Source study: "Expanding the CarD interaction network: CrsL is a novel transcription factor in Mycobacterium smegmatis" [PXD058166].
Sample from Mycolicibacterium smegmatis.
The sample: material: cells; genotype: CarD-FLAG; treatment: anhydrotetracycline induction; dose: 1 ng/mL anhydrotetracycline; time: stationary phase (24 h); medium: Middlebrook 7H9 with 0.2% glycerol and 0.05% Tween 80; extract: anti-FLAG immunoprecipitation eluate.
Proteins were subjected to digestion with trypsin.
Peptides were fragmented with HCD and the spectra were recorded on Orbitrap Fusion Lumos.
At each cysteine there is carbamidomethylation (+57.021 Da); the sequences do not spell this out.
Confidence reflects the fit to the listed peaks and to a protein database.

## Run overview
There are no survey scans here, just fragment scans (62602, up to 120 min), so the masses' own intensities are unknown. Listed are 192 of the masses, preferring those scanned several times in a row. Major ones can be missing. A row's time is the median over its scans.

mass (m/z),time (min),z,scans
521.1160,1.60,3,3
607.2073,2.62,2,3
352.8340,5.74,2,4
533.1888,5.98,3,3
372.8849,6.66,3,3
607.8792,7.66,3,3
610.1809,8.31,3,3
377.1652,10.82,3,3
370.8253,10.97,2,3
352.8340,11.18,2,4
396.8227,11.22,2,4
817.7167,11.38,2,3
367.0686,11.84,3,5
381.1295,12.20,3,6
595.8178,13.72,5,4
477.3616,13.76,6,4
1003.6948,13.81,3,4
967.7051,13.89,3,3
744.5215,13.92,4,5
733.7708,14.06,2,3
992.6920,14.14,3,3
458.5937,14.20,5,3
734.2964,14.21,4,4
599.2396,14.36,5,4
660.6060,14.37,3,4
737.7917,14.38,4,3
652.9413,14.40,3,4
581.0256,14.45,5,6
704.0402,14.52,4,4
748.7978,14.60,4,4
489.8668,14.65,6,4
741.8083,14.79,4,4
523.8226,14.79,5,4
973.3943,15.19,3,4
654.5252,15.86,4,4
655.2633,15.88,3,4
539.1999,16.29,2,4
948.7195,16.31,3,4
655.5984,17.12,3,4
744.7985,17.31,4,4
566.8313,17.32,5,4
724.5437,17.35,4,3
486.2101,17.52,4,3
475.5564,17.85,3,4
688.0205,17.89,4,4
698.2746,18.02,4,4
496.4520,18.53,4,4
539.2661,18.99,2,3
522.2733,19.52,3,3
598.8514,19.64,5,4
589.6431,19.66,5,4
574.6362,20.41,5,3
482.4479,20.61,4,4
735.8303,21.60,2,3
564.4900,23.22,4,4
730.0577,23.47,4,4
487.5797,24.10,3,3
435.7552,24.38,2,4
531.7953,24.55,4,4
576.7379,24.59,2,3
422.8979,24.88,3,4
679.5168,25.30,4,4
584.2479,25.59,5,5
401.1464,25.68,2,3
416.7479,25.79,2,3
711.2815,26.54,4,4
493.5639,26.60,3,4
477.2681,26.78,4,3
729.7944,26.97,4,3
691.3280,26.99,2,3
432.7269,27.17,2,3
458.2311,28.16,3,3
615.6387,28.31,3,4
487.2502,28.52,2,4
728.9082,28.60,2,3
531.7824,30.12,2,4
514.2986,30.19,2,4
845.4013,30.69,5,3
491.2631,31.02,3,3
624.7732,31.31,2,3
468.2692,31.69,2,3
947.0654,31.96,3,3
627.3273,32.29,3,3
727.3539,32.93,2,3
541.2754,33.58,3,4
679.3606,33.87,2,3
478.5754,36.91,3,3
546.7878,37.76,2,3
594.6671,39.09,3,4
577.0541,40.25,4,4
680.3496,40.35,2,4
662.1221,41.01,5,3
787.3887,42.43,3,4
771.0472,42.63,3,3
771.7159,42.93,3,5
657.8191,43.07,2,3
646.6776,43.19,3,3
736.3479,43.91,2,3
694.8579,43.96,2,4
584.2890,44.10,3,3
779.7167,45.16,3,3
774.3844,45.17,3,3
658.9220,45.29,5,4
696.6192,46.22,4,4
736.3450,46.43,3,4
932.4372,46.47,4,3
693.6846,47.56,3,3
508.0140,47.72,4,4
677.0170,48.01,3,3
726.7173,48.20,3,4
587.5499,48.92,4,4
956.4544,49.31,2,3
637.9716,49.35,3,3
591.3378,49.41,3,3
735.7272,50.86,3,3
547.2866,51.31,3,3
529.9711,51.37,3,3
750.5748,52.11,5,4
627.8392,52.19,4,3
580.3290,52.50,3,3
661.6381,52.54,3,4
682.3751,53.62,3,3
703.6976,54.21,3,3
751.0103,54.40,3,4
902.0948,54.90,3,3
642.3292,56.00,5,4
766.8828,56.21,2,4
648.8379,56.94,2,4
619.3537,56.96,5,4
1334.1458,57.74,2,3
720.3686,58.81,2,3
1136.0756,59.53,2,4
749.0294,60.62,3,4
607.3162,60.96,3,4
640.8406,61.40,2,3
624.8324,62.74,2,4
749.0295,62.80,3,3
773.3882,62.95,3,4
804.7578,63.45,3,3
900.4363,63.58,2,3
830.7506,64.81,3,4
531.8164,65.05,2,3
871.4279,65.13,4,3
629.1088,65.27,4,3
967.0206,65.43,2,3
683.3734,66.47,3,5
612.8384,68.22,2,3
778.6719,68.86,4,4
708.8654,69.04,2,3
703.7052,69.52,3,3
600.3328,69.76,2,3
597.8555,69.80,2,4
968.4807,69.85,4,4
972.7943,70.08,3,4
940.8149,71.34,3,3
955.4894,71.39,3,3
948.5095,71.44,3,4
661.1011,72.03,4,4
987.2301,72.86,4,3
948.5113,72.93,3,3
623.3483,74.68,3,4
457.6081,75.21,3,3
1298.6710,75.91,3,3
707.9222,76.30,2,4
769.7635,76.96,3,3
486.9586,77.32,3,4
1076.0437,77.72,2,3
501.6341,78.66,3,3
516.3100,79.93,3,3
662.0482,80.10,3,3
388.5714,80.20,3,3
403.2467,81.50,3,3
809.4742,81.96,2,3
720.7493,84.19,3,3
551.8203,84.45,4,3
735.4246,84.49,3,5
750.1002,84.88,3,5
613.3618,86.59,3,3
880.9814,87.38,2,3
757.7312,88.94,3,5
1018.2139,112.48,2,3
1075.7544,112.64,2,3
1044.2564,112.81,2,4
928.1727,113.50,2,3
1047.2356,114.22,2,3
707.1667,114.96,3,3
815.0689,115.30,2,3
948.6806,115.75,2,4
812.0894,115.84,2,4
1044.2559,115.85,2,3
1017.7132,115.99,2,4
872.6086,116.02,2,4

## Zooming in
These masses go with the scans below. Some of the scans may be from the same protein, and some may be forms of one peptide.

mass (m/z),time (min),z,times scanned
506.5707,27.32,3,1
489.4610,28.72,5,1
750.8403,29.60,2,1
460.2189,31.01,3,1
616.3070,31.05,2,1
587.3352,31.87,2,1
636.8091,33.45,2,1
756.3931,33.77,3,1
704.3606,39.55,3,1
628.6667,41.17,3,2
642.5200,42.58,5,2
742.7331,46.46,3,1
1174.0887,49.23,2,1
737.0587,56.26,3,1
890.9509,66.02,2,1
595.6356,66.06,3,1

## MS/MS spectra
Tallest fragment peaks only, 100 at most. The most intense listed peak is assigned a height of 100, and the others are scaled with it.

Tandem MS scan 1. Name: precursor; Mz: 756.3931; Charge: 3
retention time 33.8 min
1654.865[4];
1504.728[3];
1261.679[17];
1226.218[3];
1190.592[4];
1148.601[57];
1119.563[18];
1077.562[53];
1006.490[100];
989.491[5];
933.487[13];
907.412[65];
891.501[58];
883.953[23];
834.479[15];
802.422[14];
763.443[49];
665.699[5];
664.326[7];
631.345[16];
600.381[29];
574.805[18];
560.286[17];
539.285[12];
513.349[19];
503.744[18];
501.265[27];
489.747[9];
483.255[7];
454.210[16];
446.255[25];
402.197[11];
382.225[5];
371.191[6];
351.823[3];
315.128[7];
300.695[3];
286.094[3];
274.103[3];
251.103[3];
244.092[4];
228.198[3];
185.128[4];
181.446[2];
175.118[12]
What each peak is: 175.118 = y1 +R | 513.349 = y4 +PIK | 600.381 = y5 +S | 300.695 = y5 2+ | 763.443 = y6 +Y | 382.225 = y6 2+ | 834.479 = y7 +A | 891.501 = y8 +G | 446.255 = y8 2+ | 1077.562 = y10 +AD | 539.285 = y10 2+ | 1148.601 = y11 +A | 574.805 = y11 2+ | 1261.679 = y12 +I | 631.345 = y12 2+ | 802.422 = y16 2+ | 883.953 = y17 2+ +Y | 933.487 = y18 2+ +V | 274.103 = b3 +SGE | 402.197 = b4 +K | 501.265 = b5 +V | 664.326 = b6 +Y | 907.412 = b9 +GDA | 454.210 = b9 2+ | 503.744 = b10 2+ +V | 1119.563 = b11 +I | 560.286 = b11 2+ | 1190.592 = b12 +A | 1504.728 = b16 | 483.255 = b5-H2O | 185.128 = internal IA | 244.092 = internal GDA | 251.103 = internal YS | 315.128 = internal AADG | 371.191 = internal IAAD
Rank 1: SGEKVYGDAVIAADGAYSPIKR
Confidence: 99%
Other possibilities: nothing close

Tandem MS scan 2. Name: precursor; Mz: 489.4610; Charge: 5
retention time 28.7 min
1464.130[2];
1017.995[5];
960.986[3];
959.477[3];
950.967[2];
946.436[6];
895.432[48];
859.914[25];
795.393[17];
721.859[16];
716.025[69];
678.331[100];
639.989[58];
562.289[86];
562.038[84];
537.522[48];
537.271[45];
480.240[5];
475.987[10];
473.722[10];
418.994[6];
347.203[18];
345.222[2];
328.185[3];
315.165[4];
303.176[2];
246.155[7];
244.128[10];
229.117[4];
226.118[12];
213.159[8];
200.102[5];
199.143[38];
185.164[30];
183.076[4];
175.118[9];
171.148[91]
What each peak is: 175.118 = y1 +R | 246.155 = y2 +A | 347.203 = y3 +T | 946.436 = y9 | 473.722 = y9 2+ | 721.859 = y13 2+ | 795.393 = y14 2+ +F | 859.914 = y15 2+ +E | 895.432 = y16 2+ +A | 959.477 = y17 2+ +K | 639.989 = y17 3+ | 678.331 = y18 3+ +D | 716.025 = y19 3+ +L | 199.143 = b2 +VV | 950.967 = y17-NH3 2+ | 171.148 = a2 | 185.164 = internal VL-CO | 213.159 = internal VL | 229.117 = internal LD | 244.128 = internal DK | 315.165 = internal DKA | 328.185 = internal VLD
Rank 1: VVVLDKAEFPRDKPCGDGLTAR
Confidence: 99%
Other possibilities: nothing close

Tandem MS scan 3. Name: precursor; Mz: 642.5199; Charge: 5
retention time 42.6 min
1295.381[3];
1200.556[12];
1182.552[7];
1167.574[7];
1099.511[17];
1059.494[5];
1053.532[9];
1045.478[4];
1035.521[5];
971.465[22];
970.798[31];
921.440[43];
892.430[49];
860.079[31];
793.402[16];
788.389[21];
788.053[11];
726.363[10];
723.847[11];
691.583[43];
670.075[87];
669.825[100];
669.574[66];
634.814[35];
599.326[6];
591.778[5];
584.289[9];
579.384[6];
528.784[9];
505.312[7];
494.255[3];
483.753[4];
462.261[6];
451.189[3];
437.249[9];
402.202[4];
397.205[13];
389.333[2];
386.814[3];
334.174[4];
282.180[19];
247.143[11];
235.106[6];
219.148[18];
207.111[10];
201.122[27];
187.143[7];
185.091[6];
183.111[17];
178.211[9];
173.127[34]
What each peak is: 462.261 = y4 | 599.326 = y5 +H | 793.402 = y7 +HG | 397.205 = y7 2+ | 723.847 = y13 2+ | 788.053 = y20 3+ | 860.079 = y22 3+ +SE | 892.430 = y23 3+ +P | 921.440 = y24 3+ +S | 201.122 = b2 +VT | 183.111 = b2-H2O | 282.180 = b3-H2O | 173.127 = a2 | 334.174 = internal VFS | 788.389 = y20 3+ isotope
Rank 1: VTVFSPSEWELSFPRRPGMPDHGHTVSR
Confidence: 90%
Other possibilities: nothing close

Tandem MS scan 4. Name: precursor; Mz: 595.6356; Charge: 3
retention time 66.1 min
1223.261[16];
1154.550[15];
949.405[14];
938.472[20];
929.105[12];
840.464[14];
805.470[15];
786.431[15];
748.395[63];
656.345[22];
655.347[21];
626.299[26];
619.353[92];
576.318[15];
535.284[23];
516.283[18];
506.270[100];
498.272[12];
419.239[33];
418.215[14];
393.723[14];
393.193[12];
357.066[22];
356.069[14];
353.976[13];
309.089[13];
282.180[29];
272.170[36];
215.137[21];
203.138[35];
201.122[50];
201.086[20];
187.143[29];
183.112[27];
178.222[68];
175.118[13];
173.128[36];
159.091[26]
What each peak is: 175.118 = y1 +R | 272.170 = y2 +P | 419.239 = y3 +F | 506.270 = y4 +S | 619.353 = y5 +L | 748.395 = y6 +E | 938.472 = y7 +W[Trp->Kynurenin] | 1154.550 = y9 +SE | 626.299 = y10 2+ +P | 201.122 = b2 +VT | 183.112 = b2-H2O | 282.180 = b3-H2O | 516.283 = b5-H2O | 173.128 = a2 | 159.091 = W immonium
Rank 1: VTVFSPSEW[Trp->Kynurenin]ELSFPR
Confidence: 90%
Other possibilities: nothing close

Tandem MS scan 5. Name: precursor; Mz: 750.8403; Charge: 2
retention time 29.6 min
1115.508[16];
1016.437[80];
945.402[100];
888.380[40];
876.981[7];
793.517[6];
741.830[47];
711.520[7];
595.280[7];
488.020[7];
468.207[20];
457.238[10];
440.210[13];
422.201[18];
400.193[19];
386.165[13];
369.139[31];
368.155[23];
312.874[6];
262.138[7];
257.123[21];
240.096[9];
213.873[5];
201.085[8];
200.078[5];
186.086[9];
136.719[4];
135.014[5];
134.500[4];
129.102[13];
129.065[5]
What each peak is: 400.193 = y4 | 888.380 = y8 | 945.402 = y9 +G | 1016.437 = y10 +A | 1115.508 = y11 +V | 186.086 = b2 +QG | 257.123 = b3 +A | 386.165 = b4 +E | 240.096 = b3-NH3 | 368.155 = b4-H2O | 369.139 = b4-NH3 | 468.207 = b5-NH3 | 595.280 = b7-H2O | 741.830 = prec-H2O 2+ | 129.065 = internal GA | 201.085 = internal AE
Rank 1: QGAEVAGPEFDAN[Ammonia-loss]GR
Confidence: 70%
Other possibilities: nothing close

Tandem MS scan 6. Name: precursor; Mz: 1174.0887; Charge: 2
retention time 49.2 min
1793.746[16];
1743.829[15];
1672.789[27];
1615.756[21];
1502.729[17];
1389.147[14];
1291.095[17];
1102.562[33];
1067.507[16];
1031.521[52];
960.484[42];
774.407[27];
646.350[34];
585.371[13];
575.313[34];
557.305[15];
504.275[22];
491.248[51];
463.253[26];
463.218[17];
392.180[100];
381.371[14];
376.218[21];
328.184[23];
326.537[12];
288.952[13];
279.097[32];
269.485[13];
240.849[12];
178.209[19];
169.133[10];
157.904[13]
What each peak is: 376.218 = y4 | 504.275 = y5 +Q | 575.313 = y6 +A | 646.350 = y7 +A | 774.407 = y8 +Q | 960.484 = y9 +W | 1031.521 = y10 +A | 1102.562 = y11 +A | 1672.789 = y19 | 1743.829 = y20 +A | 279.097 = b2 +YD | 392.180 = b3 +L | 491.248 = b4 +V | 557.305 = y6-H2O | 463.253 = a4 | 328.184 = internal DLV
Rank 1: YDLVIAGGGPSGSAAAWQAAQTGAK
Confidence: 99%
Other possibilities: nothing close

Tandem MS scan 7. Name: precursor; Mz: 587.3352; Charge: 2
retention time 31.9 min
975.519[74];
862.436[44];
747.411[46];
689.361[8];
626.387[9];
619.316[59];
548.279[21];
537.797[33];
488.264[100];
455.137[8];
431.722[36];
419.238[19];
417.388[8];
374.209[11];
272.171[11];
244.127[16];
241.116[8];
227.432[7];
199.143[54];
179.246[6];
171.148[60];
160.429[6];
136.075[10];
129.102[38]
What each peak is: 272.171 = y2 +PR | 419.238 = y3 +F | 548.279 = y4 +E | 619.316 = y5 +A | 747.411 = y6 +K | 374.209 = y6 2+ | 862.436 = y7 +D | 431.722 = y7 2+ | 975.519 = y8 +L | 488.264 = y8 2+ | 537.797 = y9 2+ +V | 199.143 = b2 +VV | 626.387 = b6 | 171.148 = a2 | 244.127 = internal DK
Rank 1: VVLDKAEFPR
Confidence: 99%
Other possibilities: nothing close

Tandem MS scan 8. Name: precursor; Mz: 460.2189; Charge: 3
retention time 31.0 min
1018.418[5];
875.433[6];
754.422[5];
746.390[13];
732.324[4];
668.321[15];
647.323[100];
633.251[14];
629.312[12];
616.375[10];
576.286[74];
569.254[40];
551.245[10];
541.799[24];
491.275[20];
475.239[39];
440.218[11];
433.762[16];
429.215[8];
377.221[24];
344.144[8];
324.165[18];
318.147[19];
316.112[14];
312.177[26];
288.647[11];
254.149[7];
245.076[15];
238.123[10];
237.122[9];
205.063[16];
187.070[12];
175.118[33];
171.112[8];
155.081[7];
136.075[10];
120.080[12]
What each peak is: 175.118 = y1 +R | 312.177 = y2 +H | 475.239 = y3 +Y | 238.123 = y3 2+ | 576.286 = y4 +T | 288.647 = y4 2+ | 647.323 = y5 +A | 324.165 = y5 2+ | 746.390 = y6 +V | 875.433 = y7 +E | 205.063 = b2 +M[Oxidation]G | 318.147 = b3 +L | 633.251 = b6 +ADE | 732.324 = b7 +V | 629.312 = y5-H2O | 429.215 = y7-H2O 2+ | 254.149 = b3-CH4SO | 569.254 = b6-CH4SO | 668.321 = b7-CH4SO | 171.112 = internal GL | 187.070 = internal AD | 245.076 = internal DE | 316.112 = internal ADE | 344.144 = internal DEV | 136.075 = Y immonium
Rank 1: M[Oxidation]GLADEVATYHR
Confidence: 99%
Other possibilities: nothing close

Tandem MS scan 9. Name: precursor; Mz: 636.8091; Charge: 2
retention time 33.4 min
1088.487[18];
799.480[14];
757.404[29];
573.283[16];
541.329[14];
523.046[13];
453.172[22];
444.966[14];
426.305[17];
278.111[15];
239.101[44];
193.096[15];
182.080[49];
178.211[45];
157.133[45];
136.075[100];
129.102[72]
What each peak is: 182.080 = y1 +Y | 239.101 = y2 +G | 1088.487 = y9 | 426.305 = b4 | 541.329 = b5 +D | 757.404 = b7 +SE | 157.133 = a2 | 278.111 = internal YN | 136.075 = Y immonium
Rank 1: ALKIDSEYNGY
Confidence: 99%
Other possibilities: nothing close

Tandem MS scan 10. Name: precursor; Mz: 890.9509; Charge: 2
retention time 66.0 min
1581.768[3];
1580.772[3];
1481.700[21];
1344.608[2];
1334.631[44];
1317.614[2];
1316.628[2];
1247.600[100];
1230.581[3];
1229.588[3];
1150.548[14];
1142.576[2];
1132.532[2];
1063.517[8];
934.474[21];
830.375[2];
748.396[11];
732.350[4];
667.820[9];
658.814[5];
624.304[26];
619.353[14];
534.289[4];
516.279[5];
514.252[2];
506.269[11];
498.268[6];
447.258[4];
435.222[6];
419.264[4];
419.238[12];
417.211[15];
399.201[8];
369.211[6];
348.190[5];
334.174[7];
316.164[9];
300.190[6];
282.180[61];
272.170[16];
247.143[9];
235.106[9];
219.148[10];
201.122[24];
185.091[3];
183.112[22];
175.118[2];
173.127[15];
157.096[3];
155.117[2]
Against scan 4, the neutral mass is about 4.00 Da lighter. Recurring here: that scan's b2, y1, y2, y3, y4, y5 and y6. Shifted by that mass, divided by the ion's charge: scan 4's y7 to 934.474, y9 to 1150.548, y10 2+ to 624.304.
What each peak is: 175.118 = y1 +R | 272.170 = y2 +P | 419.238 = y3 +F | 506.269 = y4 +S | 619.353 = y5 +L | 748.396 = y6 +E | 934.474 = y7 +W | 1063.517 = y8 +E | 1150.548 = y9 +S | 1247.600 = y10 +P | 624.304 = y10 2+ | 1334.631 = y11 +S | 667.820 = y11 2+ | 1481.700 = y12 +F | 1580.772 = y13 +V | 201.122 = b2 +VT | 300.190 = b3 +V | 447.258 = b4 +F | 534.289 = b5 +S | 1132.532 = y9-H2O | 1229.588 = y10-H2O | 1230.581 = y10-NH3 | 1316.628 = y11-H2O | 1317.614 = y11-NH3 | 658.814 = y11-H2O 2+ | 732.350 = y12-H2O 2+ | 183.112 = b2-H2O | 282.180 = b3-H2O | 516.279 = b5-H2O | 173.127 = a2 | 419.264 = a4 | 157.096 = internal SP-CO | 185.091 = internal SP | 219.148 = internal VF-CO | 235.106 = internal FS | 247.143 = internal VF | 316.164 = internal VFS-H2O | 334.174 = internal VFS | 348.190 = internal TVF | 435.222 = internal TVFS | 1581.768 = y13 isotope
Rank 1: VTVFSPSEWELSFPR
Confidence: 99%
Other possibilities: nothing close

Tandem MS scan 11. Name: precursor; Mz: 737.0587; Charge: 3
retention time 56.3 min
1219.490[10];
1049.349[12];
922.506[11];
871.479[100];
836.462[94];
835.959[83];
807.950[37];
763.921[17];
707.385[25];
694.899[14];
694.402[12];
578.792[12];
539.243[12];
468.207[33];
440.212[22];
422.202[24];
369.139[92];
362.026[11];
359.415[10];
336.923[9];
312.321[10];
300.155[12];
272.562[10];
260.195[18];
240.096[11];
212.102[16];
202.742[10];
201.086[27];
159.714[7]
What each peak is: 260.195 = y2 +LK | 694.402 = y13 2+ | 835.959 = y16 2+ +GPE | 871.479 = y17 2+ +A | 240.096 = b3 +[Gln->pyro-Glu]-QGA | 369.139 = b4 +E | 468.207 = b5 +V | 539.243 = b6 +A | 212.102 = a3 | 440.212 = a5 | 201.086 = internal AE | 300.155 = internal AEV | 694.899 = y13 2+ isotope | 836.462 = y16 2+ isotope
Rank 1: [Gln->pyro-Glu]-QGAEVAGPEFDANGRVIGVVLK
Confidence: 90%
Other possibilities: nothing close

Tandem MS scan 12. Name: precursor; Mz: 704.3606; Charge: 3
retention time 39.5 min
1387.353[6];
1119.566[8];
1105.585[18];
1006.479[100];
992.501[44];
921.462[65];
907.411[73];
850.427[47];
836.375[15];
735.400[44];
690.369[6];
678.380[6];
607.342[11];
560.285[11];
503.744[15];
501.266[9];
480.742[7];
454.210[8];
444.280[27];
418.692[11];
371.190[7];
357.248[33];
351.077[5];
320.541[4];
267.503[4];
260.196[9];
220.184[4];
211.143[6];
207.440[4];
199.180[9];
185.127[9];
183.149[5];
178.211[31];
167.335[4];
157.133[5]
Against scan 1, the neutral mass is about 156.10 Da lighter. Recurring here: scan 1's b5, b9, b9 2+, b10 2+, b11 and b11 2+. Moved by the same mass: scan 1's y4 to 357.248 (y3 here), y5 to 444.280 (y4 here), y6 to 607.342 (y5 here), y7 to 678.380 (y6 here), y8 to 735.400 (y7 here).
What each peak is: 260.196 = y2 +IK | 357.248 = y3 +P | 444.280 = y4 +S | 607.342 = y5 +Y | 678.380 = y6 +A | 735.400 = y7 +G | 850.427 = y8 +D | 921.462 = y9 +A | 992.501 = y10 +A | 1105.585 = y11 +I | 501.266 = b5 | 836.375 = b8 +YGD | 418.692 = b8 2+ | 907.411 = b9 +A | 454.210 = b9 2+ | 1006.479 = b10 +V | 503.744 = b10 2+ | 1119.566 = b11 +I | 560.285 = b11 2+ | 157.133 = internal IA-CO | 183.149 = internal PI-CO | 185.127 = internal IA | 211.143 = internal PI | 371.190 = internal IAAD
Rank 1: SGEKVYGDAVIAADGAYSPIK
Confidence: 99%
Other possibilities: nothing close

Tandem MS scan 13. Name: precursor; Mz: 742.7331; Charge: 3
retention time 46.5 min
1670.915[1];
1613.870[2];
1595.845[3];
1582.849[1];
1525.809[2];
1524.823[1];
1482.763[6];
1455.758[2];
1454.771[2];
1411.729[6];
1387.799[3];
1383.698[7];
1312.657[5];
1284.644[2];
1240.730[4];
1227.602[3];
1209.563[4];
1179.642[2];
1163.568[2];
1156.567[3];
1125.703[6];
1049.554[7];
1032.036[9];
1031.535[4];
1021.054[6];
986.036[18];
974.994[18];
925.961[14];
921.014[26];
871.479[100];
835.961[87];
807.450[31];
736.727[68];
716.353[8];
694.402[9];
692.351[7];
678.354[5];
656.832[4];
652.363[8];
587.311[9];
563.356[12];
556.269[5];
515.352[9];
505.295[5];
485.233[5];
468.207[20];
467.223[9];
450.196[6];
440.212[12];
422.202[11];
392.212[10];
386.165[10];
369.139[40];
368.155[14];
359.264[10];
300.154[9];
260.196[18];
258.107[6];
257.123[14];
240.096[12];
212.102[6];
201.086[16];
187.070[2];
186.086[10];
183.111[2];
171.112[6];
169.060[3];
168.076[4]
Compared with scan 11, this peptide measures about 17.02 Da heavier. Shared peaks include scan 11's y2, y13 2+, y16 2+ and y17 2+. Moved by the same mass: that scan's b3 to 257.123, b4 to 386.165, b5 to 485.233, b6 to 556.269.
What each peak is: 260.196 = y2 +LK | 359.264 = y3 +V | 515.352 = y5 +GV | 1125.703 = y11 | 563.356 = y11 2+ | 1240.730 = y12 +D | 1387.799 = y13 +F | 694.402 = y13 2+ | 807.450 = y15 2+ +PE | 1670.915 = y16 +G | 835.961 = y16 2+ | 871.479 = y17 2+ +A | 921.014 = y18 2+ +V | 1021.054 = y20 2+ +AE | 1049.554 = y21 2+ +G | 186.086 = b2 +QG | 257.123 = b3 +A | 386.165 = b4 +E | 485.233 = b5 +V | 556.269 = b6 +A | 168.076 = b2-H2O | 169.060 = b2-NH3 | 240.096 = b3-NH3 | 368.155 = b4-H2O | 369.139 = b4-NH3 | 467.223 = b5-H2O | 468.207 = b5-NH3 | 974.994 = b20-H2O 2+ | 1031.535 = b21-H2O 2+ | 736.727 = prec-H2O 3+ | 171.112 = internal VA | 187.070 = internal DA | 201.086 = internal AE | 258.107 = internal GAE | 300.154 = internal AEV | 1032.036 = b21-H2O 2+ isotope
Rank 1: QGAEVAGPEFDANGRVIGVVLK
Confidence: 99%
Other possibilities: nothing close

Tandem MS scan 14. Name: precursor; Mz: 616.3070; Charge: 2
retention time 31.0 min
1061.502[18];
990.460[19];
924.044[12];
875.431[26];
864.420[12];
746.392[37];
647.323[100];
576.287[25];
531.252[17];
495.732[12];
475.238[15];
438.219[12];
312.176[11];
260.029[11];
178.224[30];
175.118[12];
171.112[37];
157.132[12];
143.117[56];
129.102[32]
Relative to scan 8, the neutral mass is about 147.04 Da lighter. Recurring here: that scan's y1, y2, y3, y4, y5, y6 and y7. Moved by the same mass: scan 8's b3 to 171.112 (b2 here).
What each peak is: 175.118 = y1 +R | 312.176 = y2 +H | 475.238 = y3 +Y | 576.287 = y4 +T | 647.323 = y5 +A | 746.392 = y6 +V | 875.431 = y7 +E | 438.219 = y7 2+ | 990.460 = y8 +D | 495.732 = y8 2+ | 1061.502 = y9 +A | 531.252 = y9 2+ | 171.112 = b2 +GL | 143.117 = a2
Rank 1: GLADEVATYHR
Confidence: 99%
Other possibilities: nothing close

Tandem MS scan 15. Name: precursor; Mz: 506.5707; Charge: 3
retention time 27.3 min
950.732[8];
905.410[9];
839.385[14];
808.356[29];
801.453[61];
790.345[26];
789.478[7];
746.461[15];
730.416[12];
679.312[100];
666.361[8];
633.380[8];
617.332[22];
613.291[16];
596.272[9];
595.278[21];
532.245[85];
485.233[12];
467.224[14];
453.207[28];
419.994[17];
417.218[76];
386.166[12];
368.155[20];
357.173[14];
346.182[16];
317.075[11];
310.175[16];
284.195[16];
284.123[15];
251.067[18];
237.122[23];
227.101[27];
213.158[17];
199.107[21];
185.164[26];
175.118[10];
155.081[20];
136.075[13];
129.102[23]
Compared with scan 13, the neutral mass is about 708.49 Da lighter. Recurring here: scan 13's b4 and b5. Shifted by that mass, divided by the ion's charge: scan 13's y11 to 417.218 (y4 here), y12 to 532.245 (y5 here), y13 to 679.312 (y6 here), y15 2+ to 453.207 (y8 2+ here).
What each peak is: 175.118 = y1 +R | 346.182 = y3 +NG | 417.218 = y4 +A | 532.245 = y5 +D | 679.312 = y6 +F | 808.356 = y7 +E | 905.410 = y8 +P | 453.207 = y8 2+ | 386.166 = b4 | 485.233 = b5 +V | 613.291 = b7 +AG | 839.385 = b9 +PE | 790.345 = y7-H2O | 368.155 = b4-H2O | 467.224 = b5-H2O | 595.278 = b7-H2O | 155.081 = internal GP | 199.107 = internal PE-CO | 227.101 = internal PE | 284.123 = internal GPE | 357.173 = internal GAEV
Rank 1: QGAEVAGPEFDANGR
Confidence: 99%
Other possibilities: nothing close
Further peaks fit a co-eluting peptide: LVALSAGVQR (2+, m/z 507.31): 213.158 = b2 | 284.195 = b3 | 617.332 = y6 | 730.416 = y7 | 801.453 = y8

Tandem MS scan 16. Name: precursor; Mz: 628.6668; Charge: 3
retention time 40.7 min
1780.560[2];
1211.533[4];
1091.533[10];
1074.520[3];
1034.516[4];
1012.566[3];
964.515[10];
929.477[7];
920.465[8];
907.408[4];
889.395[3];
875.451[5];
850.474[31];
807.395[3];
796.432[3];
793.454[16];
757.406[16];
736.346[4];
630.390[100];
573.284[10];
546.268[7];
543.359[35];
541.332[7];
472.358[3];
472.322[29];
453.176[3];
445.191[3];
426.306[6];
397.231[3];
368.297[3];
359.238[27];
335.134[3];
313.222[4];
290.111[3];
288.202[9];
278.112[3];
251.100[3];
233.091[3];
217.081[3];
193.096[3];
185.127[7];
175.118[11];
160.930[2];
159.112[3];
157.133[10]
Compared with scan 9, this peptide measures about 611.37 Da heavier. Recurring here: scan 9's b4, b5 and b7. Moved by the same mass: that scan's y1 to 793.454 (y7 here), y2 to 850.474 (y8 here).
What each peak is: 175.118 = y1 +R | 288.202 = y2 +I | 359.238 = y3 +A | 472.322 = y4 +I | 543.359 = y5 +A | 630.390 = y6 +S | 793.454 = y7 +Y | 397.231 = y7 2+ | 850.474 = y8 +G | 964.515 = y9 +N | 185.127 = b2 +AL | 313.222 = b3 +K | 426.306 = b4 +I | 541.332 = b5 +D | 757.406 = b7 +SE | 920.465 = b8 +Y | 1034.516 = b9 +N | 1091.533 = b10 +G | 546.268 = b10 2+ | 157.133 = a2 | 217.081 = internal SE | 233.091 = internal YS-H2O | 251.100 = internal YS | 278.112 = internal YN | 335.134 = internal YNG | 445.191 = internal IDSE
Rank 1: ALKIDSEYNGYSAIAIR
Confidence: 99%
Other possibilities: nothing close

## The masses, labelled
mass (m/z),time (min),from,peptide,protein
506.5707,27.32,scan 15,QGAEVAGPEFDANGR,Geranylgeranyl reductase (I7G7T9)
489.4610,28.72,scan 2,VVVLDKAEFPRDKPCGDGLTAR,Geranylgeranyl reductase (I7G7T9)
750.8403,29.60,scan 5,QGAEVAGPEFDAN[Ammonia-loss]GR (uncertain),"Geranylgeranyl reductase (I7G7T9), if the peptide is right"
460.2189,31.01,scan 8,M[Oxidation]GLADEVATYHR,Geranylgeranyl reductase (I7G7T9)
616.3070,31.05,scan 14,GLADEVATYHR,Geranylgeranyl reductase (I7G7T9)
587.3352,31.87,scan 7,VVLDKAEFPR,Geranylgeranyl reductase (I7G7T9)
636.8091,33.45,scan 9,ALKIDSEYNGY,Geranylgeranyl reductase (I7G7T9)
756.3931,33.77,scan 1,SGEKVYGDAVIAADGAYSPIKR,Geranylgeranyl reductase (I7G7T9)
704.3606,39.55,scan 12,SGEKVYGDAVIAADGAYSPIK,Geranylgeranyl reductase (I7G7T9)
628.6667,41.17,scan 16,ALKIDSEYNGYSAIAIR,Geranylgeranyl reductase (I7G7T9)
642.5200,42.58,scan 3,VTVFSPSEWELSFPRRPGMPDHGHTVSR,Geranylgeranyl reductase (I7G7T9)
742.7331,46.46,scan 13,QGAEVAGPEFDANGRVIGVVLK,Geranylgeranyl reductase (I7G7T9)
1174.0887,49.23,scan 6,YDLVIAGGGPSGSAAAWQAAQTGAK,Geranylgeranyl reductase (I7G7T9)
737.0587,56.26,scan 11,[Gln->pyro-Glu]-QGAEVAGPEFDANGRVIGVVLK,Geranylgeranyl reductase (I7G7T9)
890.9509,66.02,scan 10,VTVFSPSEWELSFPR,Geranylgeranyl reductase (I7G7T9)
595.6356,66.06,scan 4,VTVFSPSEW[Trp->Kynurenin]ELSFPR,Geranylgeranyl reductase (I7G7T9)

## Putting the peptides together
- Scans 1, 2, 3, 4, 6, 7, 8, 9, 10, 11, 12, 13, 14, 15 and 16: 13 peptides of Geranylgeranyl reductase (MSMEI_0998, I7G7T9). These scans cover residues 5-51, 59-70, 74-101 and 121-181 of its 395 residues. Scan 5 may belong here too.